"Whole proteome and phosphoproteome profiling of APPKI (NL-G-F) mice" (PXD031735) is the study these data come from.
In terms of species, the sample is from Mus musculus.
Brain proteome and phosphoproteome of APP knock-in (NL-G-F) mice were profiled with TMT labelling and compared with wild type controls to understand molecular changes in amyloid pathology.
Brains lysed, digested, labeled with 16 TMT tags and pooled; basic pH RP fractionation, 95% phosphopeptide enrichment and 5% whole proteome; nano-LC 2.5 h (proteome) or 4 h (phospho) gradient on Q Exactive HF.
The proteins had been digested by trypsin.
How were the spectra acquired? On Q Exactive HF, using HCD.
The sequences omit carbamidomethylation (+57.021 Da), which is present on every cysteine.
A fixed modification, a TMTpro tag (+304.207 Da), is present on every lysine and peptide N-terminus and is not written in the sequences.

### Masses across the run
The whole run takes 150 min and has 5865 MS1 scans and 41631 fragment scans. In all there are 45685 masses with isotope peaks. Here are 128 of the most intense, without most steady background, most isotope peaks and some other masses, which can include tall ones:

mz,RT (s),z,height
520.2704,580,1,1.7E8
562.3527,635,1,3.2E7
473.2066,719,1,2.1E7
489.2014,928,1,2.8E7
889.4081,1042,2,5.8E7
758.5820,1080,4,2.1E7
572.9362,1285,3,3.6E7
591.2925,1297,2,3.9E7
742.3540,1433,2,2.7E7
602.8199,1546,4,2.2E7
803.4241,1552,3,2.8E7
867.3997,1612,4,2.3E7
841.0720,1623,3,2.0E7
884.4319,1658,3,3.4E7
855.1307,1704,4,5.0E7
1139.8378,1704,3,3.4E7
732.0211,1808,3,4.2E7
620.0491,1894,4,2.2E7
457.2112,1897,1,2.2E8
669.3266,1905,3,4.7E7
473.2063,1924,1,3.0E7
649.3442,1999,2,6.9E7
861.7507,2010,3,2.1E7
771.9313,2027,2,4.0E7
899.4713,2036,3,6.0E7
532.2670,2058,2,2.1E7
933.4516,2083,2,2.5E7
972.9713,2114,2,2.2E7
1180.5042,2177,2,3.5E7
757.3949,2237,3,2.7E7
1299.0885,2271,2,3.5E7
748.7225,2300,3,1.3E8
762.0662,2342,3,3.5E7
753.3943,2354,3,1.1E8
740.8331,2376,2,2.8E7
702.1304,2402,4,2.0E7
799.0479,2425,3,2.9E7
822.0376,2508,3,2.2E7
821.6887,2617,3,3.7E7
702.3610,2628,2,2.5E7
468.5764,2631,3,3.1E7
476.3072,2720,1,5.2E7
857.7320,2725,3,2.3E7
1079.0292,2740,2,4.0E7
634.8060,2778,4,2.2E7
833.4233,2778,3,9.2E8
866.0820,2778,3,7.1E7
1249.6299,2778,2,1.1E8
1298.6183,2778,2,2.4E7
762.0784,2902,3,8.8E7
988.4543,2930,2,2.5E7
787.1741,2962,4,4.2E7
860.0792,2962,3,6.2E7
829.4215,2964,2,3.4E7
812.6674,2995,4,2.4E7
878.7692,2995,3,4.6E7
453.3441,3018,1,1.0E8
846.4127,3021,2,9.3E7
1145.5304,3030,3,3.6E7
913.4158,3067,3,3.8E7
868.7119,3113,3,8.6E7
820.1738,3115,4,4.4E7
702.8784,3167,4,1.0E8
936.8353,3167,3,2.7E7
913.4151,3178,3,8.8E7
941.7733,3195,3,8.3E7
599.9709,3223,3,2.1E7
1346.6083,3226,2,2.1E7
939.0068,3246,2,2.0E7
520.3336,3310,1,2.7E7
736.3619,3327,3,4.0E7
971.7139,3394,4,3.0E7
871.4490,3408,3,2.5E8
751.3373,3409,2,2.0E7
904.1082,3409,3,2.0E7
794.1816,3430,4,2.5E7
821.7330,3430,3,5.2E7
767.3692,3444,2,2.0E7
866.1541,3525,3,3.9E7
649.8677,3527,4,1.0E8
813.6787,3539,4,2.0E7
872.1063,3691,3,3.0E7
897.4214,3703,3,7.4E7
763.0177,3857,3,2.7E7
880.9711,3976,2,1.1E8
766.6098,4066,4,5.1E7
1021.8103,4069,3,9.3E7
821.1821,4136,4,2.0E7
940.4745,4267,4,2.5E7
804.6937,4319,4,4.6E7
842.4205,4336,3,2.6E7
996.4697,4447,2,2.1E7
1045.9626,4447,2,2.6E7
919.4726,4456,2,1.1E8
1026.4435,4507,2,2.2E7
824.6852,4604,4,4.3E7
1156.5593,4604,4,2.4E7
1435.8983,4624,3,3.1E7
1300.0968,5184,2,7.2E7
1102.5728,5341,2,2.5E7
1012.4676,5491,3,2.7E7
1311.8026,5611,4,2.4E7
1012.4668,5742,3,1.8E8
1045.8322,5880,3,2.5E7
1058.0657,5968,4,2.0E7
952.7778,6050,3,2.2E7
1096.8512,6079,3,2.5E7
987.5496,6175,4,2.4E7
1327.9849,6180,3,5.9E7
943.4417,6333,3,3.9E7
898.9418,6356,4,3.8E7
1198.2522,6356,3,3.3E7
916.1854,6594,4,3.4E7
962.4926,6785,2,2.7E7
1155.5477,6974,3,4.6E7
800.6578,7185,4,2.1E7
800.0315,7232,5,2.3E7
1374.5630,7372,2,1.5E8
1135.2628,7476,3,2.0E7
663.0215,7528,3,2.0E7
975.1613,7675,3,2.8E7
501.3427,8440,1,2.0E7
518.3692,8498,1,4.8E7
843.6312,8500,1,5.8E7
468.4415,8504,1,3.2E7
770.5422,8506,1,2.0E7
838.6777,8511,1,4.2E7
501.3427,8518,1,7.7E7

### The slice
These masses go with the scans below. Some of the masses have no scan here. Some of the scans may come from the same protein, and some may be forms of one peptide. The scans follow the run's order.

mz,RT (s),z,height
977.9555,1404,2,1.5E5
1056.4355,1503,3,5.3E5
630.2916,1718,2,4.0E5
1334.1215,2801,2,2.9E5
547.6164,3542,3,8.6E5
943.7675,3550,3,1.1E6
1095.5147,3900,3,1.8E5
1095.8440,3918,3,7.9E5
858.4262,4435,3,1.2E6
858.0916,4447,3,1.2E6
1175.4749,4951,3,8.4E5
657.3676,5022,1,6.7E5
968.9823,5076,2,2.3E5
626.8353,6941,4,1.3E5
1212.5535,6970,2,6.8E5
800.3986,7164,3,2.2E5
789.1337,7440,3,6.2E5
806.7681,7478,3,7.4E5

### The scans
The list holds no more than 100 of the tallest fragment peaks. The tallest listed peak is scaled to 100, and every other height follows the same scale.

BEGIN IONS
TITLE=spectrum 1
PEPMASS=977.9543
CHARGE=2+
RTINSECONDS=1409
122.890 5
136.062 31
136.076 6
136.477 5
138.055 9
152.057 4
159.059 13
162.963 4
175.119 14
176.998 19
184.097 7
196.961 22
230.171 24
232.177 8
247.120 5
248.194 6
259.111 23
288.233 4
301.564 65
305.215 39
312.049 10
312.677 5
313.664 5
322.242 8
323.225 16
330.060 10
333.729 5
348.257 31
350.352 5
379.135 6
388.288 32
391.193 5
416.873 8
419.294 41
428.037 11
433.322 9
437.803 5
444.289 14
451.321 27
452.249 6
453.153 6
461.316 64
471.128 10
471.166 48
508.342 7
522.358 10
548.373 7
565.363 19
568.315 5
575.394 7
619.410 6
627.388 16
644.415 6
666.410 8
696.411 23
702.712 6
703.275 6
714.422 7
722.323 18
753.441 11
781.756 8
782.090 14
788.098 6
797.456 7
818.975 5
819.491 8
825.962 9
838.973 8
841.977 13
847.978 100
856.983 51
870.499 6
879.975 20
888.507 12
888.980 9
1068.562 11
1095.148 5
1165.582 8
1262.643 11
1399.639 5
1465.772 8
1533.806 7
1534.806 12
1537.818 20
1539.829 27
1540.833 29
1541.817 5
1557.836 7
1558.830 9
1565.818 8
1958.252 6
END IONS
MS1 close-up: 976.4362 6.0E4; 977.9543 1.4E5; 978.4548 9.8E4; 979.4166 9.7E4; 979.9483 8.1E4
Likeliest peptide: RPS[Phospho]SM[Oxidation]Y[Phospho]STGGK - 0.50; RPSS[Phospho]M[Oxidation]Y[Phospho]STGGK - 0.30; something unlisted - 0.20
The site of the modification is ambiguous.
Peak annotations (top candidate):
ion	m/z
y1	451.321
y2	508.342
y3	565.363
y4	666.410
y5	753.441
b1	461.316
b3-H3PO4	627.388
b4-H3PO4	714.422
a1	433.322
Y immonium	136.076
intact tag	305.215

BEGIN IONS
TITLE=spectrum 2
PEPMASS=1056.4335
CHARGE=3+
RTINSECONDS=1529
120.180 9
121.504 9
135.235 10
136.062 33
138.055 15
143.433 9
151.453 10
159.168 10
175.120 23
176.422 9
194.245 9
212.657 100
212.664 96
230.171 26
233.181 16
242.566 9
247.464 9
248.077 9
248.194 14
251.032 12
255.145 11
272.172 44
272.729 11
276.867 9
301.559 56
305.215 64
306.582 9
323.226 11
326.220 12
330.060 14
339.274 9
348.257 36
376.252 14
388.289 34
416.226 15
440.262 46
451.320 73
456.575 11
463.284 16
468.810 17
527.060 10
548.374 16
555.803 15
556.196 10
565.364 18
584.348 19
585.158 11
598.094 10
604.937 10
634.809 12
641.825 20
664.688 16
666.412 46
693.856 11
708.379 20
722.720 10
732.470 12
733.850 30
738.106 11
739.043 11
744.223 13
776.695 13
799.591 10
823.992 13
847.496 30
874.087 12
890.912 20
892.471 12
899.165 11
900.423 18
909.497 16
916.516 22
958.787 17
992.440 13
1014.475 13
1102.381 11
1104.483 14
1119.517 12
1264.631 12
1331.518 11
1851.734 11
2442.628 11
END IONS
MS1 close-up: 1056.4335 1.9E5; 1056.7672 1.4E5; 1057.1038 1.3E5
Likeliest peptide: ASLRDS[Phospho]GHGDS[Phospho]DQADS[Phospho]DQDTNK - 0.85; something unlisted - 0.15
Peak annotations:
ion	m/z
y1	451.320
y2	565.364
y3	666.412
y5	909.497
b1	376.252
b2	463.284
b4	732.470
b5	847.496
y5-NH3	892.471
b6-H3PO4	916.516
b8-H3PO4²⁺	555.803
b10-H3PO4²⁺	641.825
a1	348.257
a3	548.374
intact tag	305.215

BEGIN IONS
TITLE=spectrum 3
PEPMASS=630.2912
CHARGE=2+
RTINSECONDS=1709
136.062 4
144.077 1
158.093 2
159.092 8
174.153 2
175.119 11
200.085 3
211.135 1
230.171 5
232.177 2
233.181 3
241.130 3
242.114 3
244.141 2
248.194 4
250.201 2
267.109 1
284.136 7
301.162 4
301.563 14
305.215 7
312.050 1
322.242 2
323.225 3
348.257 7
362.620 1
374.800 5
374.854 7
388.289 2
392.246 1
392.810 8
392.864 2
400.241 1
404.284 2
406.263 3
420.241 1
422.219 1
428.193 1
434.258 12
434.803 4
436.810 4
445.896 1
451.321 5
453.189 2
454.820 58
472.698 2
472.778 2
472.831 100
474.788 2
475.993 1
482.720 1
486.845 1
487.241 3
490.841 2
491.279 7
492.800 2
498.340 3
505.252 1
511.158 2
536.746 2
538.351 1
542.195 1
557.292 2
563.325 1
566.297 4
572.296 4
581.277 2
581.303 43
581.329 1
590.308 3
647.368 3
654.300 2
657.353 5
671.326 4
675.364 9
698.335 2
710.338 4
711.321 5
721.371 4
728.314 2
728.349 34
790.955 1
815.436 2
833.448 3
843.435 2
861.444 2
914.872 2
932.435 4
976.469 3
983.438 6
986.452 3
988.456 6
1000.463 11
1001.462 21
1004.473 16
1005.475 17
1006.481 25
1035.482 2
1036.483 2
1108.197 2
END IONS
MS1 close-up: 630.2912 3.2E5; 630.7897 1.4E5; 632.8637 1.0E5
Likeliest peptide: EGPSWGS[Phospho]R - 0.90
Peak annotations:
ion	m/z
y1	175.119
b1	434.258
b2	491.279
b4	675.364
b5	861.444
y1-NH3	158.093
y2-H3PO4	244.141
y3-H3PO4	301.162
y4-H3PO4	487.241
y6-H3PO4	671.326
y7-H3PO4	728.349
b4-H2O	657.353
b5-H2O	843.435
a1	406.263
a4	647.368
a5	833.448
precursor-H3PO4²⁺	581.303
internal-GPS	242.114
internal-GPSW	428.193
W immonium	159.092
intact tag	305.215

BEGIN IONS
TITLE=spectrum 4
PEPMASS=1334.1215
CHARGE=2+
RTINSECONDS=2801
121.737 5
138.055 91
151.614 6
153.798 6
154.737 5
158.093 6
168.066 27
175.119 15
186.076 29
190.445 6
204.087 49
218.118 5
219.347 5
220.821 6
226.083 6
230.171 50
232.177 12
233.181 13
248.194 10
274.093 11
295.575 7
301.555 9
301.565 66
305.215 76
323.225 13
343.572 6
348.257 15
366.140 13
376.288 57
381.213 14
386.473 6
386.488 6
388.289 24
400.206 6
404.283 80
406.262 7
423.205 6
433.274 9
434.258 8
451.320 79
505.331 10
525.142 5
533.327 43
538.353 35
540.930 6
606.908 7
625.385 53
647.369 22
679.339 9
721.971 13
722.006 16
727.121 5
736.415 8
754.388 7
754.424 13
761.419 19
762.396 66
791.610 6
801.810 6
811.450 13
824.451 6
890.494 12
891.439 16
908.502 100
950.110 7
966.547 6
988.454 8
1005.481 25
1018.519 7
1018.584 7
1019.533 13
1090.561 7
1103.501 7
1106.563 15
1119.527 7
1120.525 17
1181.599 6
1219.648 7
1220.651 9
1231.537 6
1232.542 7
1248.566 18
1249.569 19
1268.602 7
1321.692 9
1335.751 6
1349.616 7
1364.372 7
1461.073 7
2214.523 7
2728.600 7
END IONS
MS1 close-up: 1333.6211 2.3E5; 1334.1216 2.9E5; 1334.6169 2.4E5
Likeliest peptide: VENDENNETLS[Phospho]EPGESSK as its M+1 isotope - 0.99
Peak annotations:
ion	m/z
y1	451.320
y2	538.353
y3	625.385
y4	754.424
y5	811.450
y6	908.502
b1	404.283
b2	533.327
b3	647.369
b4	762.396
b5	891.439
b6	1005.481
b7	1119.527
b8	1248.566
b9	1349.616
y4-H2O	736.415
y6-H2O	890.494
y7-H2O	1019.533
y8-H3PO4	1106.563
y9-H3PO4	1219.648
b6-NH3	988.454
b8-NH3	1231.537
a1	376.288
a2	505.331
intact tag	305.215
b7 isotope	1120.525
y9-H3PO4 isotope	1220.651
b8-NH3 isotope	1232.542
b8 isotope	1249.569

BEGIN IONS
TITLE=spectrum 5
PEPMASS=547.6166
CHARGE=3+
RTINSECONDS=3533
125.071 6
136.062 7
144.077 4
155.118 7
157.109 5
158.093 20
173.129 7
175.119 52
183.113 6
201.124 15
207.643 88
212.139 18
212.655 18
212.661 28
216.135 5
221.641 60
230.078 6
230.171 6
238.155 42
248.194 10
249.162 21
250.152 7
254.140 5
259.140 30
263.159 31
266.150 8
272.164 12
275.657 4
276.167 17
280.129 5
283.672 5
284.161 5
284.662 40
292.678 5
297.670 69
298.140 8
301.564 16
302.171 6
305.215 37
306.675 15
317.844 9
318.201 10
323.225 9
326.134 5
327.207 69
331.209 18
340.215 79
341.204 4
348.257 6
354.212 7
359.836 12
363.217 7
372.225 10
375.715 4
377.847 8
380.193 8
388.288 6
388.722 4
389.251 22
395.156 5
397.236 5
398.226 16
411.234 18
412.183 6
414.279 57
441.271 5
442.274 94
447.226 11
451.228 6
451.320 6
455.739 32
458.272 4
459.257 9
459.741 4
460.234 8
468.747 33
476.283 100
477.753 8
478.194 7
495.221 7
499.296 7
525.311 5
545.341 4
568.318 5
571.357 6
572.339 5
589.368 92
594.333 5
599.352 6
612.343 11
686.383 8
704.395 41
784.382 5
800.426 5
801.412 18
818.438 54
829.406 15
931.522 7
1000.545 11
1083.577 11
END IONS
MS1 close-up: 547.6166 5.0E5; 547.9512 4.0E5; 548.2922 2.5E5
Likeliest peptide: HTS[Phospho]LNDLSLTR - 0.55; HT[Phospho]SLNDLSLTR - 0.40
The site of the modification is ambiguous.
Peak annotations (top candidate):
ion	m/z
y1	175.119
y2	276.167
y3	389.251
y4	476.283
y5	589.368
y6	704.395
y7	818.438
y8	931.522
b1	442.274
b1²⁺	221.641
b2²⁺	272.164
y1-H2O	157.109
y1-NH3	158.093
y2-NH3	259.140
y3-NH3	372.225
y4-H2O	458.272
y4-NH3	459.257
y5-H2O	571.357
y5-NH3	572.339
y6-H2O	686.383
y7-H2O	800.426
y7-NH3	801.412
y9-H3PO4	1000.545
b2-H2O	525.311
b2-H2O²⁺	263.159
b3-H3PO4	612.343
b3-H3PO4²⁺	306.675
b4-H3PO4²⁺	363.217
b6-H3PO4²⁺	477.753
a1	414.279
internal-LS-CO	173.129
internal-LS-H2O	183.113
internal-LS	201.124
internal-ND	230.078
internal-SLT-H2O	284.161
internal-SLT	302.171
intact tag	305.215

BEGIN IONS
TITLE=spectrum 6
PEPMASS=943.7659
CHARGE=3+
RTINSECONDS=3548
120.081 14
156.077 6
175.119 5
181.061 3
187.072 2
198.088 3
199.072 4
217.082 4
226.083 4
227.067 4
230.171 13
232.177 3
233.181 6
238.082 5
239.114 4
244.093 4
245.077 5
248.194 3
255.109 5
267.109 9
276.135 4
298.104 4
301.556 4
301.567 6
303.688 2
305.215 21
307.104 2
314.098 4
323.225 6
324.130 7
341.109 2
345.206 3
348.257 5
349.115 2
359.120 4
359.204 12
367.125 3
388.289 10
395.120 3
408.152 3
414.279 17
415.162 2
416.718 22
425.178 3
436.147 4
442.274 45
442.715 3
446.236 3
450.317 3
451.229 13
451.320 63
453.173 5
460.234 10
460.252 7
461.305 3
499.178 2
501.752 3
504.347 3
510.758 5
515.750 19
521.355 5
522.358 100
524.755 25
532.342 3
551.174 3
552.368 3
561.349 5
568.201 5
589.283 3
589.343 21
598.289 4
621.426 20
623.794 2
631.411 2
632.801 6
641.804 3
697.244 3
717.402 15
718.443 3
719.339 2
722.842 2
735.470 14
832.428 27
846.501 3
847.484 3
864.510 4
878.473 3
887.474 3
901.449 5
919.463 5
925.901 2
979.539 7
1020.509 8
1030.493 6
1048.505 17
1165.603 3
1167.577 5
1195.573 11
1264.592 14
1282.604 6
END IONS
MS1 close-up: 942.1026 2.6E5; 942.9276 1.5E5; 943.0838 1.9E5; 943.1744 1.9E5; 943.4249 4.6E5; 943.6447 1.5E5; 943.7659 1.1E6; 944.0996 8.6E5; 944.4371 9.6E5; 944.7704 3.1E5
Likeliest peptide: HFQDSEFSSS[Phospho]QGEDENVAK - 0.55; HFQDSEFSS[Phospho]SQGEDENVAK - 0.35; HFQDSEFS[Phospho]SSQGEDENVAK - 0.10
The site of the modification is ambiguous.
Peak annotations (top candidate):
ion	m/z
y1	451.320
y2	522.358
y3	621.426
y4	735.470
y5	864.510
y6	979.539
y8	1165.603
b1	442.274
b2	589.343
b3	717.402
b3²⁺	359.204
b4	832.428
b4²⁺	416.718
b5	919.463
b5²⁺	460.234
b6	1048.505
b6²⁺	524.755
b7	1195.573
b7²⁺	598.289
b8	1282.604
b8²⁺	641.804
y2-H2O	504.347
y4-NH3	718.443
y5-H2O	846.501
y5-NH3	847.484
b5-H2O	901.449
b5-H2O²⁺	451.229
b6-H2O	1030.493
b6-H2O²⁺	515.750
b7-H2O²⁺	589.283
b8-H2O	1264.592
b8-H2O²⁺	632.801
a1	414.279
a2	561.349
a6	1020.509
a7	1167.577
internal-GE	187.072
internal-SE-H2O	199.072
internal-SE	217.082
internal-ED-H2O	227.067
internal-QD	244.093
internal-ED	245.077
internal-FQ	276.135
internal-DEN-H2O	341.109
internal-DEN	359.120
F immonium	120.081
intact tag	305.215

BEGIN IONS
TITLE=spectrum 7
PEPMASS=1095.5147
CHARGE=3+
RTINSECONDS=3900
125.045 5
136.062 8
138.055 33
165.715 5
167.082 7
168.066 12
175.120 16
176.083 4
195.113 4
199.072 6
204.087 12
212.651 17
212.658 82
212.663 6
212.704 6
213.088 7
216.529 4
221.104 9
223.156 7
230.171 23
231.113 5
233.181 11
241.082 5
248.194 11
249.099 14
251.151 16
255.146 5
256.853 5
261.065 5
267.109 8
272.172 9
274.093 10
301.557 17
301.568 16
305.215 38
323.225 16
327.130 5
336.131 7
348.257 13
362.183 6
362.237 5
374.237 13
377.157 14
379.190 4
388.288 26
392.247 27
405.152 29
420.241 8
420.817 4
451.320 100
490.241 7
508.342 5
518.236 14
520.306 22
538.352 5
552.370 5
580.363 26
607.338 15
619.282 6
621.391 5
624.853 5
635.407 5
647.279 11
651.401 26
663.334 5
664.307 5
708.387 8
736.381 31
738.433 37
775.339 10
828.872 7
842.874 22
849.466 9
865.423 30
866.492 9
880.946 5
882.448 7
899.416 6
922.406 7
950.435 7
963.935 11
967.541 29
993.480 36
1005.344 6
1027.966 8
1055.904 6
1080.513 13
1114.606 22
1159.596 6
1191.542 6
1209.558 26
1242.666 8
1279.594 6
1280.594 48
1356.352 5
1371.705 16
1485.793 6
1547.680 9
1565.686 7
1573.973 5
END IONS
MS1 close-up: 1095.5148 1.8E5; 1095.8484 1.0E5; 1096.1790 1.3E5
Likeliest peptide: SQSEEQSEASS[Phospho]EHLEQFTQSAEK - 0.75; SQSEEQSEAS[Phospho]SEHLEQFTQSAEK - 0.20
The site of the modification is ambiguous.
Peak annotations (top candidate):
ion	m/z
y1	451.320
y2	580.363
y3	651.401
y4	738.433
y5	866.492
y6	967.541
y7	1114.606
y8	1242.666
y9	1371.705
y21³⁺	922.406
b1	392.247
b2	520.306
b3	607.338
b4	736.381
b5	865.423
b6	993.480
b7	1080.513
b8	1209.558
b9	1280.594
y5-NH3	849.466
b8-H2O	1191.542
b12-H3PO4	1565.686
a4	708.387
internal-HL-CO	223.156
internal-EH-H2O	249.099
internal-HL	251.151
internal-EH	267.109
intact tag	305.215

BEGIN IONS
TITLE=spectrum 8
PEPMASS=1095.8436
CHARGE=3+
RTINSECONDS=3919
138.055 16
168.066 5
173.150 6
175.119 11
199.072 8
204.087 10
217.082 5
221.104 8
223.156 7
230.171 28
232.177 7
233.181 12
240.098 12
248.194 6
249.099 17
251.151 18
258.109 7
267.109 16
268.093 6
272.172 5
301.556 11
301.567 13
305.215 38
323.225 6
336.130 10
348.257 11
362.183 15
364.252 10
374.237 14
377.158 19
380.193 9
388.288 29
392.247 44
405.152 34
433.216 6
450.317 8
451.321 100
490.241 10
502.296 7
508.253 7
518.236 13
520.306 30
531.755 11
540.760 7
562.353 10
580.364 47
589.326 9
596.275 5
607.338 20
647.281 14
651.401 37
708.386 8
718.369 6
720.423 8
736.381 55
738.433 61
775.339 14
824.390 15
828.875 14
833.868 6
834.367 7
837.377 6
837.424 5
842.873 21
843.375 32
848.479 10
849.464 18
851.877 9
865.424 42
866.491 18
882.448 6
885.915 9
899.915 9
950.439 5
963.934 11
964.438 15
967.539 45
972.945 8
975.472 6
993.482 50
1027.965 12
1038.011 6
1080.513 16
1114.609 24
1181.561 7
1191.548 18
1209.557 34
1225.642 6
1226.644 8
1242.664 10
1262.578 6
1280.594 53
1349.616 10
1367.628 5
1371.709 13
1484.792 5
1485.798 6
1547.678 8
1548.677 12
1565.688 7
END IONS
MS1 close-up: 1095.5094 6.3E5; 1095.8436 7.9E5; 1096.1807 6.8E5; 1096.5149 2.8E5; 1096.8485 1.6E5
Likeliest peptide: SQSEEQSEASS[Phospho]EHLEQFTQSAEK as its M+1 isotope - 0.90; SQSEEQSEAS[Phospho]SEHLEQFTQSAEK as its M+1 isotope - 0.10
The site of the modification is ambiguous.
Peak annotations (top candidate):
ion	m/z
y1	451.321
y2	580.364
y3	651.401
y4	738.433
y5	866.491
y6	967.539
y7	1114.609
y8	1242.664
y9	1371.709
y10	1484.792
b1	392.247
b2	520.306
b3	607.338
b4	736.381
b5	865.424
b6	993.482
b7	1080.513
b8	1209.557
b9	1280.594
b10	1367.628
y2-H2O	562.353
y4-H2O	720.423
y5-H2O	848.479
y5-NH3	849.464
y8-NH3	1225.642
y13-H2O²⁺	950.439
b2-H2O	502.296
b3-H2O	589.326
b4-H2O	718.369
b6-H2O	975.472
b8-H2O	1191.548
b9-H2O	1262.578
b10-H2O	1349.616
b12-H3PO4	1565.688
b13-H3PO4²⁺	851.877
b15-H3PO4²⁺	972.945
a1	364.252
a4	708.386
a5	837.424
a8	1181.561
internal-SE-H2O	199.072
internal-SE	217.082
internal-HL-CO	223.156
internal-EQ-H2O	240.098
internal-EH-H2O	249.099
internal-HL	251.151
internal-EQ	258.109
internal-EH	267.109
internal-EHL-H2O	362.183
internal-EHL	380.193
internal-HLEQ	508.253
intact tag	305.215
y8-NH3 isotope	1226.644
y10 isotope	1485.798

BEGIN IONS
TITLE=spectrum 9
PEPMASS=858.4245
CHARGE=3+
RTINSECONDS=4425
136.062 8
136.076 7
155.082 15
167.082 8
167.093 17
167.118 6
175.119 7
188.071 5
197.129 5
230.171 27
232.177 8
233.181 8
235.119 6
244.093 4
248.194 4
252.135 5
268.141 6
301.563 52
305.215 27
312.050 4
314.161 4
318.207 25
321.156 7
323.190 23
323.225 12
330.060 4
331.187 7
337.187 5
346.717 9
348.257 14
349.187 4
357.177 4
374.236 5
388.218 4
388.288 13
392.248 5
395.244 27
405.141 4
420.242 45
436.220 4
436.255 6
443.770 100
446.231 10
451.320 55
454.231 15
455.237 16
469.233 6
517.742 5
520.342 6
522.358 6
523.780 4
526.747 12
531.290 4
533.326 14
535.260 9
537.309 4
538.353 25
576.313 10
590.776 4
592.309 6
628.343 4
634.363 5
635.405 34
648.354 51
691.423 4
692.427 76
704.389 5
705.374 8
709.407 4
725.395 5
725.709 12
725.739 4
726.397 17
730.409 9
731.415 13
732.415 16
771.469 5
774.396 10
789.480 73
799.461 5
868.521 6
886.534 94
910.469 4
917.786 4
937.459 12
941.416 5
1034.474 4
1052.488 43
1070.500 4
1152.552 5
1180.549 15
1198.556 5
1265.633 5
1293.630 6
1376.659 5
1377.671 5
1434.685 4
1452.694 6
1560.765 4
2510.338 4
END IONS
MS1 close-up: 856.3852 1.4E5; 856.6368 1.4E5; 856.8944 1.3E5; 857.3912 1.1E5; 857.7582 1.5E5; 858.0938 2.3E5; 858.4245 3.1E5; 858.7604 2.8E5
Likeliest peptide: DLDGS[Phospho]YDQLTGHPPGPSK as its M+1 isotope - 0.99
Peak annotations:
ion	m/z
y1	451.320
y2	538.353
y3	635.405
y3²⁺	318.207
y4	692.427
y4²⁺	346.717
y5	789.480
y5²⁺	395.244
y6	886.534
y6²⁺	443.770
b1	420.242
b2	533.326
b3	648.354
b4	705.374
y2-H2O	520.342
y5-H2O	771.469
y6-H2O	868.521
b5-H3PO4	774.396
b6-H3PO4	937.459
b7-H3PO4	1052.488
b8-H3PO4	1180.549
b9-H3PO4	1293.630
a1	392.248
internal-PG	155.082
internal-HP	235.119
internal-DQ	244.093
internal-PPG	252.135
internal-PPGP	349.187
internal-DQL	357.177
internal-PPGPS	436.220
Y immonium	136.076
intact tag	305.215

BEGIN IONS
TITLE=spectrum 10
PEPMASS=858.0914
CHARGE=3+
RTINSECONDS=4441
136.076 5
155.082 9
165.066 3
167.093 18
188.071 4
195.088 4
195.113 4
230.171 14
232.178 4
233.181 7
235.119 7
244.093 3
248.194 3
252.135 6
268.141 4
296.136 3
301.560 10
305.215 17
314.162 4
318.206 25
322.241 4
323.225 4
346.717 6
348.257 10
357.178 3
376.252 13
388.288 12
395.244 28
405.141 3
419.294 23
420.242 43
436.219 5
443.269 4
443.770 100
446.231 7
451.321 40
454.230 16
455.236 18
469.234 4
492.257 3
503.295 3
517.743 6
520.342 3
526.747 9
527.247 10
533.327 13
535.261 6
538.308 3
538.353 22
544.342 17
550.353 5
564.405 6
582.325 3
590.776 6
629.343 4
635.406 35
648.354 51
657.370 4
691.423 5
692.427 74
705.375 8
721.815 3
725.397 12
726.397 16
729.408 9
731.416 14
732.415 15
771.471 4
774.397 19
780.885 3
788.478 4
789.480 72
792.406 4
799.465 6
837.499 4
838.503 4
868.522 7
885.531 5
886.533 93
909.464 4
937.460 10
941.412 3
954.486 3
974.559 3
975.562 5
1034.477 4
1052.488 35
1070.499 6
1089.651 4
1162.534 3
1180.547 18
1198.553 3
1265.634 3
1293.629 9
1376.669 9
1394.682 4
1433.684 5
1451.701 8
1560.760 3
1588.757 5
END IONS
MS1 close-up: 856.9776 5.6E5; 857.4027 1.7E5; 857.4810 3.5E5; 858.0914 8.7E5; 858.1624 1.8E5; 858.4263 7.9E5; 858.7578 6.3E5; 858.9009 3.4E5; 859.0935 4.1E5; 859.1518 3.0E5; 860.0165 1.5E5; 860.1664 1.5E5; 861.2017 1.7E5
Likeliest peptide: DLDGS[Phospho]YDQLTGHPPGPSK - 0.80; DLDGSYDQLT[Phospho]GHPPGPSK - 0.15
The site of the modification is ambiguous.
Peak annotations (top candidate):
ion	m/z
y1	451.321
y2	538.353
y3	635.406
y3²⁺	318.206
y4	692.427
y4²⁺	346.717
y5	789.480
y5²⁺	395.244
y6	886.533
y6²⁺	443.770
b1	420.242
b2	533.327
b3	648.354
b4	705.375
y2-H2O	520.342
y5-H2O	771.471
y6-H2O	868.522
y7-H2O²⁺	503.295
y9-H2O²⁺	582.325
b5-H3PO4	774.397
b6-H3PO4	937.460
b7-H3PO4	1052.488
b8-H3PO4	1180.547
b9-H3PO4	1293.629
b10-H3PO4	1394.682
b11-H3PO4	1451.701
b12-H3PO4	1588.757
internal-PG	155.082
internal-GH-CO	167.093
internal-GH	195.088
internal-PP	195.113
internal-HP	235.119
internal-DQ	244.093
internal-PPG	252.135
internal-TGH	296.136
internal-DQL	357.178
internal-PPGPS	436.219
Y immonium	136.076
intact tag	305.215

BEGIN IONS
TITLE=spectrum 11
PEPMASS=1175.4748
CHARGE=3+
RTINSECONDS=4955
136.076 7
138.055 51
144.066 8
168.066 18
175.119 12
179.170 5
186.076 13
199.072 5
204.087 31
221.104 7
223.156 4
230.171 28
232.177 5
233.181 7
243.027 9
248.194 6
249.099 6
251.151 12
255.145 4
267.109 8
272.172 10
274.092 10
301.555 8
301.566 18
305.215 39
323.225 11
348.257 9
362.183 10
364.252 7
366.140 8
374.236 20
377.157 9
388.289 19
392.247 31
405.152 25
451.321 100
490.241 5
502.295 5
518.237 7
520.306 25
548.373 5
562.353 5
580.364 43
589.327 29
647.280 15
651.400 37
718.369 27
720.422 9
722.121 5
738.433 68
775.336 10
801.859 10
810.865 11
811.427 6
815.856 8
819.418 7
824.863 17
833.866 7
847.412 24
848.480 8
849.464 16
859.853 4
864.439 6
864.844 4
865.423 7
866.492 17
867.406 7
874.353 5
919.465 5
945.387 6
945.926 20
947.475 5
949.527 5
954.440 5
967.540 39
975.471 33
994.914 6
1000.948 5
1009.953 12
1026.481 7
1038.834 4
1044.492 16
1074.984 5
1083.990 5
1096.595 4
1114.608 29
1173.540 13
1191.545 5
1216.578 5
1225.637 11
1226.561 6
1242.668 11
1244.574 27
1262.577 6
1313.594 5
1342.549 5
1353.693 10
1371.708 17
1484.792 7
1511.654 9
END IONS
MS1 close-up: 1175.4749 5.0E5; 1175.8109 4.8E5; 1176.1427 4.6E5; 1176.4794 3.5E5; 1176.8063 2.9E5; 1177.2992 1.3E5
Likeliest peptide: SQS[Phospho]EEQS[Phospho]EAS[Phospho]S[Phospho]EHLEQFTQSAEK - 0.98
Peak annotations:
ion	m/z
y1	451.321
y2	580.364
y3	651.400
y4	738.433
y5	866.492
y6	967.540
y7	1114.608
y8	1242.668
y9	1371.708
y10	1484.792
y11²⁺	811.427
b1	392.247
b2	520.306
b5	945.387
y2-H2O	562.353
y4-H2O	720.422
y5-H2O	848.480
y5-NH3	849.464
y6-H2O	949.527
y7-H2O	1096.595
y8-NH3	1225.637
y9-H2O	1353.693
b2-H2O	502.295
b3-H3PO4	589.327
b4-H3PO4	718.369
b5-H3PO4	847.412
b6-H3PO4	975.471
b9-H3PO4	1342.549
a1	364.252
internal-HL-CO	223.156
internal-EH-H2O	249.099
internal-HL	251.151
internal-EH	267.109
intact tag	305.215

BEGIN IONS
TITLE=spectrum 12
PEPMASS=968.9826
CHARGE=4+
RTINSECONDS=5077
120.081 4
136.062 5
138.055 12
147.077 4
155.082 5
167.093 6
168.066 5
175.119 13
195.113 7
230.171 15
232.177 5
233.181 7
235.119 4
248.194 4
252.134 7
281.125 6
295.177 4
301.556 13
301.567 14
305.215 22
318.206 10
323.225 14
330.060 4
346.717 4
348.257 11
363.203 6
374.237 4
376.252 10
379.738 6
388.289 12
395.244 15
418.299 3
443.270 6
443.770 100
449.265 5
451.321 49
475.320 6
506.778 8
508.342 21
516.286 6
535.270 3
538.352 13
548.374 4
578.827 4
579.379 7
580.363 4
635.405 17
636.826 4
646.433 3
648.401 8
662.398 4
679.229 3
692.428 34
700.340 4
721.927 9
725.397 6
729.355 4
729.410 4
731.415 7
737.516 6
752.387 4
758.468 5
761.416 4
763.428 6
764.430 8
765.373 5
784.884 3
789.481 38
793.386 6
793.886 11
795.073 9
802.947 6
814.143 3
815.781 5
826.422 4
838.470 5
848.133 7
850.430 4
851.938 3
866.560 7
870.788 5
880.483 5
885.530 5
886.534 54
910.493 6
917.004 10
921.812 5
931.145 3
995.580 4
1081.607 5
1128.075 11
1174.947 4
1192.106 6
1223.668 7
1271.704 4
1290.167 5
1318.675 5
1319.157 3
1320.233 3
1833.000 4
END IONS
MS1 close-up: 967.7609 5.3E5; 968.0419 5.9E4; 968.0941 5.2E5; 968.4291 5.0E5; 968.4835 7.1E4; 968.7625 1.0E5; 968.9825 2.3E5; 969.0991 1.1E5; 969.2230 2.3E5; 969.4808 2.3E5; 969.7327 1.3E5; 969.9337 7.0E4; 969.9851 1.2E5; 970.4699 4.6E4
Likeliest peptide: KES[Phospho]LSES[Phospho]RDLDGSYDQLTGHPPGPSK - 0.35; KES[Phospho]LS[Phospho]ESRDLDGSYDQLTGHPPGPSK - 0.30; KESLS[Phospho]ES[Phospho]RDLDGSYDQLTGHPPGPSK - 0.15; something unlisted - 0.20
The site of the modification is ambiguous.
Peak annotations (top candidate):
ion	m/z
y1	451.321
y2	538.352
y3	635.405
y3²⁺	318.206
y4	692.428
y4²⁺	346.717
y5	789.481
y5²⁺	395.244
y6	886.534
y6²⁺	443.770
b1	737.516
b2	866.560
b9-H3PO4²⁺	851.938
internal-PPG	252.134
intact tag	305.215

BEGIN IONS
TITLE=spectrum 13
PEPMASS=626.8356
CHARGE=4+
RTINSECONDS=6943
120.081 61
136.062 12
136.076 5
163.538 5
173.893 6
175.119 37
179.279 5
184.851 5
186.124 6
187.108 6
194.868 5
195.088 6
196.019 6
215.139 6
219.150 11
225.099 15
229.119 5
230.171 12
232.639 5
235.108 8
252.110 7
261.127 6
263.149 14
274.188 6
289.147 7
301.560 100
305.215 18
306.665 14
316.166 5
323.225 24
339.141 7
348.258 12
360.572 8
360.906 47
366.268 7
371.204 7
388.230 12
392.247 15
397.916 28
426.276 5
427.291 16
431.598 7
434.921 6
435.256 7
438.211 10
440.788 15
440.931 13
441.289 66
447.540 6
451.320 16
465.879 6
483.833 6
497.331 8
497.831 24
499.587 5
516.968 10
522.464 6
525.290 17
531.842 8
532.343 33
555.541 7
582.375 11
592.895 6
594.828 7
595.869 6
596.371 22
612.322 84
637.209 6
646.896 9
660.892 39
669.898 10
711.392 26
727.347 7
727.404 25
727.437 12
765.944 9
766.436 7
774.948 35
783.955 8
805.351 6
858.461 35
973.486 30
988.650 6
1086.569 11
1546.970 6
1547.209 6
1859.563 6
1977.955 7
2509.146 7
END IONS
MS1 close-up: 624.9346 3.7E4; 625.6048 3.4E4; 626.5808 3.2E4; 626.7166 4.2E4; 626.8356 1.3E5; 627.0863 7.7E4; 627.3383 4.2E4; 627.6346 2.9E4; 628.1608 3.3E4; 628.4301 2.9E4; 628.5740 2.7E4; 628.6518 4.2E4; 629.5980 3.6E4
Likeliest peptide: SGKLS[Phospho]QELDFVSHNVR - 0.99
Peak annotations:
ion	m/z
y1	175.119
y2	274.188
y3	388.230
y4	525.290
y4²⁺	263.149
y5	612.322
y5²⁺	306.665
y6	711.392
y7	858.461
y8	973.486
y9	1086.569
b1	392.247
b3²⁺	441.289
b4²⁺	497.831
y3-NH3	371.204
b5-H3PO4²⁺	532.343
b6-H3PO4²⁺	596.371
b7-H3PO4²⁺	660.892
b9-H3PO4²⁺	774.948
internal-VS	187.108
internal-SH	225.099
internal-LD	229.119
internal-HN	252.110
internal-SHN	339.141
internal-VSHN	438.211
F immonium	120.081
intact tag	305.215

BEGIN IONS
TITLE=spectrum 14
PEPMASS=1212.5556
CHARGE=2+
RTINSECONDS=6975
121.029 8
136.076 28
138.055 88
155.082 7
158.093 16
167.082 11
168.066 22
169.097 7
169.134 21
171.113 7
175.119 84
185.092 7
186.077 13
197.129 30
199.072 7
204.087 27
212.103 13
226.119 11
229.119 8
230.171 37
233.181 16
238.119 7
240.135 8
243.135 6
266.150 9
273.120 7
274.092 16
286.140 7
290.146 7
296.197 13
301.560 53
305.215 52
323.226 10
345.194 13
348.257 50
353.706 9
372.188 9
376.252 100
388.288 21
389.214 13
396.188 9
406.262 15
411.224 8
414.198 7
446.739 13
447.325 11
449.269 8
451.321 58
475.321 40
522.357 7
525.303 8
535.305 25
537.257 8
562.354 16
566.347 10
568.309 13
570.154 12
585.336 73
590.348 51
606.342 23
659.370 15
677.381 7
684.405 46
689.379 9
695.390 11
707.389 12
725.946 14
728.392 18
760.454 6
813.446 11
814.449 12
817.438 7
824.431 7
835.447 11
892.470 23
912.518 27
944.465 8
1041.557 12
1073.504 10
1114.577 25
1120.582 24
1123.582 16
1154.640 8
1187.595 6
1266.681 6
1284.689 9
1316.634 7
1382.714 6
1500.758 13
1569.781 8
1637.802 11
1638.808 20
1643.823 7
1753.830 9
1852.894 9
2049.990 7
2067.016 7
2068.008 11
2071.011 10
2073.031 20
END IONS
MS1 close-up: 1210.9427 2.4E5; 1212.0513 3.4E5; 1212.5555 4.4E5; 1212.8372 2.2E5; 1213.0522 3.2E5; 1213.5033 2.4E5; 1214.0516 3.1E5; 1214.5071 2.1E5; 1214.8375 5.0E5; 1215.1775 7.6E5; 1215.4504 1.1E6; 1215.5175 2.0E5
Likeliest peptide: AVDSS[Phospho]S[Phospho]EEIEVEVPVVDR as its M+1 isotope - 0.85; AVDS[Phospho]S[Phospho]SEEIEVEVPVVDR as its M+1 isotope - 0.05; AVDS[Phospho]SS[Phospho]EEIEVEVPVVDR as its M+1 isotope - 0.05
The site of the modification is ambiguous.
Peak annotations (top candidate):
ion	m/z
y1	175.119
y2	290.146
y3	389.214
y5	585.336
y6	684.405
y7	813.446
y8	912.518
y9	1041.557
y10	1154.640
b1	376.252
b2	475.321
b3	590.348
b4	677.381
y1-NH3	158.093
y2-NH3	273.120
y3-NH3	372.188
y5-NH3	568.309
b4-H2O	659.370
a1	348.257
a2	447.325
a3	562.354
internal-VPV	296.197
internal-PVVD	411.224
intact tag	305.215
y7 isotope	814.449

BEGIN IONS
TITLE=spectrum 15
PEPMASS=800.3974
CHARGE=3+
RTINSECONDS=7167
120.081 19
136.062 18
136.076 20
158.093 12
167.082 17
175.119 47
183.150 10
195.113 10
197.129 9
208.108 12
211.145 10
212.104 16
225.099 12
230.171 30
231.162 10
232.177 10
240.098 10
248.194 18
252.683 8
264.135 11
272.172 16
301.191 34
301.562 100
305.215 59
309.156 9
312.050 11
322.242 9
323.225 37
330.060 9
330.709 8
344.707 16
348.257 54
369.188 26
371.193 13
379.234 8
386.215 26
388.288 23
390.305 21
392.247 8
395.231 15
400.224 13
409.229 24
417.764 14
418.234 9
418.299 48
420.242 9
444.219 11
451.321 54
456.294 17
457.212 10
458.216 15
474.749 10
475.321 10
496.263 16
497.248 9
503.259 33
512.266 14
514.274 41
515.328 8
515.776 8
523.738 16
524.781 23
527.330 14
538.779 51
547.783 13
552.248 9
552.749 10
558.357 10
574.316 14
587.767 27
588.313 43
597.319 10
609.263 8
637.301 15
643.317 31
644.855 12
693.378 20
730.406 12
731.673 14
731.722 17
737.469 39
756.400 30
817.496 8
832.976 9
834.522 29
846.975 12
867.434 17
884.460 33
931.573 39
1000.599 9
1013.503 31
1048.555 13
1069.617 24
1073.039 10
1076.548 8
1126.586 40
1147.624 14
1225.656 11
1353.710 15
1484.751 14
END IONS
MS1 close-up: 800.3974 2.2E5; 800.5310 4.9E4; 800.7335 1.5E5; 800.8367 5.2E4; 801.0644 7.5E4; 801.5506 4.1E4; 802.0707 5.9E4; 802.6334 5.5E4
Likeliest peptide: RAS[Phospho]SEMGAVLEQLEQPNR - 0.90; RASS[Phospho]EMGAVLEQLEQPNR - 0.10
The site of the modification is ambiguous.
Peak annotations (top candidate):
ion	m/z
y1	175.119
y3	386.215
y4	514.274
y5	643.317
y6	756.400
y7	884.460
y8	1013.503
y9	1126.586
y10	1225.656
y12	1353.710
y13	1484.751
b1²⁺	231.162
b5²⁺	458.216
b6²⁺	523.738
b7²⁺	552.248
b8²⁺	587.767
b9²⁺	637.301
y1-NH3	158.093
y3-NH3	369.188
y4-H2O	496.263
y4-NH3	497.248
y7-NH3	867.434
b2-NH3	515.328
b3-H3PO4²⁺	301.191
b4-H3PO4²⁺	344.707
b5-H3PO4²⁺	409.229
b6-H3PO4²⁺	474.749
b7-H3PO4²⁺	503.259
b8-H3PO4	1076.548
b8-H3PO4²⁺	538.779
b9-H3PO4²⁺	588.313
b10-H3PO4²⁺	644.855
internal-LEQ	371.193
intact tag	305.215
b7²⁺ isotope	552.749

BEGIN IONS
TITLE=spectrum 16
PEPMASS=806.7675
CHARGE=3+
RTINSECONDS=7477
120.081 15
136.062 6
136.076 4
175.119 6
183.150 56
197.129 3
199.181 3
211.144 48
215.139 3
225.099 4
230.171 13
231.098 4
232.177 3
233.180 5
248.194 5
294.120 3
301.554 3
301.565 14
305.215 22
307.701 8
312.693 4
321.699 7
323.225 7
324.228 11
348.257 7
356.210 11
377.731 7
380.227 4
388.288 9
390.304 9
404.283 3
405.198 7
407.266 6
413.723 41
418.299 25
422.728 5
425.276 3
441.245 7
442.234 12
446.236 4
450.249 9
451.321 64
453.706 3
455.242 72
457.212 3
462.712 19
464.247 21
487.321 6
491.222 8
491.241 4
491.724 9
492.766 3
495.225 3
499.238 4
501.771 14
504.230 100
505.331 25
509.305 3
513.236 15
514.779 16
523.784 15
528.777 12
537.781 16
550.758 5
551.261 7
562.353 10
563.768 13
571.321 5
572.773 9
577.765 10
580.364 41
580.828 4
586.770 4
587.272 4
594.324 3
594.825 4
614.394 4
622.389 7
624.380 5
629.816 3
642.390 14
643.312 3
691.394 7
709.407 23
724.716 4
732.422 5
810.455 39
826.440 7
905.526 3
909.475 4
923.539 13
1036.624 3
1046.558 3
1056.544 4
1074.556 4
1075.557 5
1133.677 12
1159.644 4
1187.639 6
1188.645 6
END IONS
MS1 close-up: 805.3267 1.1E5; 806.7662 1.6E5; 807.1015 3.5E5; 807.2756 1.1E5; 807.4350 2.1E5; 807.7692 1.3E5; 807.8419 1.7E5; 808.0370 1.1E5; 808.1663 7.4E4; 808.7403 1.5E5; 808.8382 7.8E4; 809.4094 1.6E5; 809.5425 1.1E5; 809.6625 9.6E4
Likeliest peptide: LSHS[Phospho]DTFIPLLTEEK - 0.99
Peak annotations:
ion	m/z
y1	451.321
y2	580.364
y3	709.407
y4	810.455
y5	923.539
y6	1036.624
y7	1133.677
b1	418.299
b2	505.331
b3	642.390
b3²⁺	321.699
b4²⁺	405.198
b5²⁺	462.712
b6²⁺	513.236
b7²⁺	586.770
b8²⁺	643.312
y2-H2O	562.353
y3-H2O	691.394
y5-H2O	905.526
b2-H2O	487.321
b3-H2O	624.380
b3-H2O²⁺	312.693
b4-H3PO4²⁺	356.210
b5-H3PO4	826.440
b5-H3PO4²⁺	413.723
b5-H2O²⁺	453.706
b6-H3PO4²⁺	464.247
b6-H2O²⁺	504.230
b7-H3PO4	1074.556
b7-H3PO4²⁺	537.781
b7-H2O²⁺	577.765
b8-H3PO4	1187.639
b8-H3PO4²⁺	594.324
a1	390.304
a3	614.394
internal-IP-CO	183.150
internal-LT-H2O	197.129
internal-IP	211.144
internal-LT	215.139
internal-SH	225.099
internal-TE	231.098
internal-IPL	324.228
internal-PLLT	425.276
F immonium	120.081
intact tag	305.215
b7²⁺ isotope	587.272
b8-H3PO4²⁺ isotope	594.825
b7-H3PO4 isotope	1075.557
b8-H3PO4 isotope	1188.645

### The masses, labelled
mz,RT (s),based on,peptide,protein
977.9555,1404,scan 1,RPS[Phospho]SM[Oxidation]Y[Phospho]STGGK (uncertain),"Trim3, if the peptide is right"
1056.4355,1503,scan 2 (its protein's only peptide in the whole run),ASLRDS[Phospho]GHGDS[Phospho]DQADS[Phospho]DQDTNK,Pcdh17 (rests on one peptide)
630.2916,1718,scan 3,EGPSWGS[Phospho]R,Kcnf1
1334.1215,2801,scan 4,VENDENNETLS[Phospho]EPGESSK as its M+1 isotope,Sfr1
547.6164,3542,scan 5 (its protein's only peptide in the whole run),HTS[Phospho]LNDLSLTR (site uncertain),Jakmip1 (rests on one peptide)
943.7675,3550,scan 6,HFQDSEFSSS[Phospho]QGEDENVAK (site uncertain),Fam169a
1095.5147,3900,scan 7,SQSEEQSEASS[Phospho]EHLEQFTQSAEK (site uncertain),Fam169a
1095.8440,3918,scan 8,SQSEEQSEASS[Phospho]EHLEQFTQSAEK as its M+1 isotope (site uncertain),Fam169a
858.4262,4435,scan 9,DLDGS[Phospho]YDQLTGHPPGPSK as its M+1 isotope,Kcnip2
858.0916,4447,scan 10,DLDGS[Phospho]YDQLTGHPPGPSK (site uncertain),Kcnip2
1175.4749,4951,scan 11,SQS[Phospho]EEQS[Phospho]EAS[Phospho]S[Phospho]EHLEQFTQSAEK,Fam169a
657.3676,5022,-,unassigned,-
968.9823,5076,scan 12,KES[Phospho]LSES[Phospho]RDLDGSYDQLTGHPPGPSK (only a guess),"Kcnip2, if the peptide is right"
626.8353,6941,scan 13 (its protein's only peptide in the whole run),SGKLS[Phospho]QELDFVSHNVR,Nucb1 (rests on one peptide)
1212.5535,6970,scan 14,AVDSS[Phospho]S[Phospho]EEIEVEVPVVDR as its M+1 isotope (site uncertain),Fam169a
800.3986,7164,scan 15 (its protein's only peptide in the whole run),RAS[Phospho]SEMGAVLEQLEQPNR (site uncertain),Pcdh17 (rests on one peptide)
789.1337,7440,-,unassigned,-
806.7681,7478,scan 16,LSHS[Phospho]DTFIPLLTEEK,Kcnf1

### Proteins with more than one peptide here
- Scans 2 and 15: 2 peptides of Protocadherin 17 (Pcdh17, Q5HZI5). These scans cover residues 883-904 and 1107-1124 of its 1157 residues.
- Scans 3 and 16: 2 peptides of Voltage-gated potassium channel regulatory subunit KCNF1 (Kcnf1, Q7TSH7). These scans cover residues 459-466 and 469-483 of its 493 residues.
- Scans 6, 7, 8, 11 and 14: 3 peptides of Soluble lamin-associated protein of 75 kDa (Fam169a, Q5XG69). These scans cover residues 339-357 and 604-644 of its 665 residues.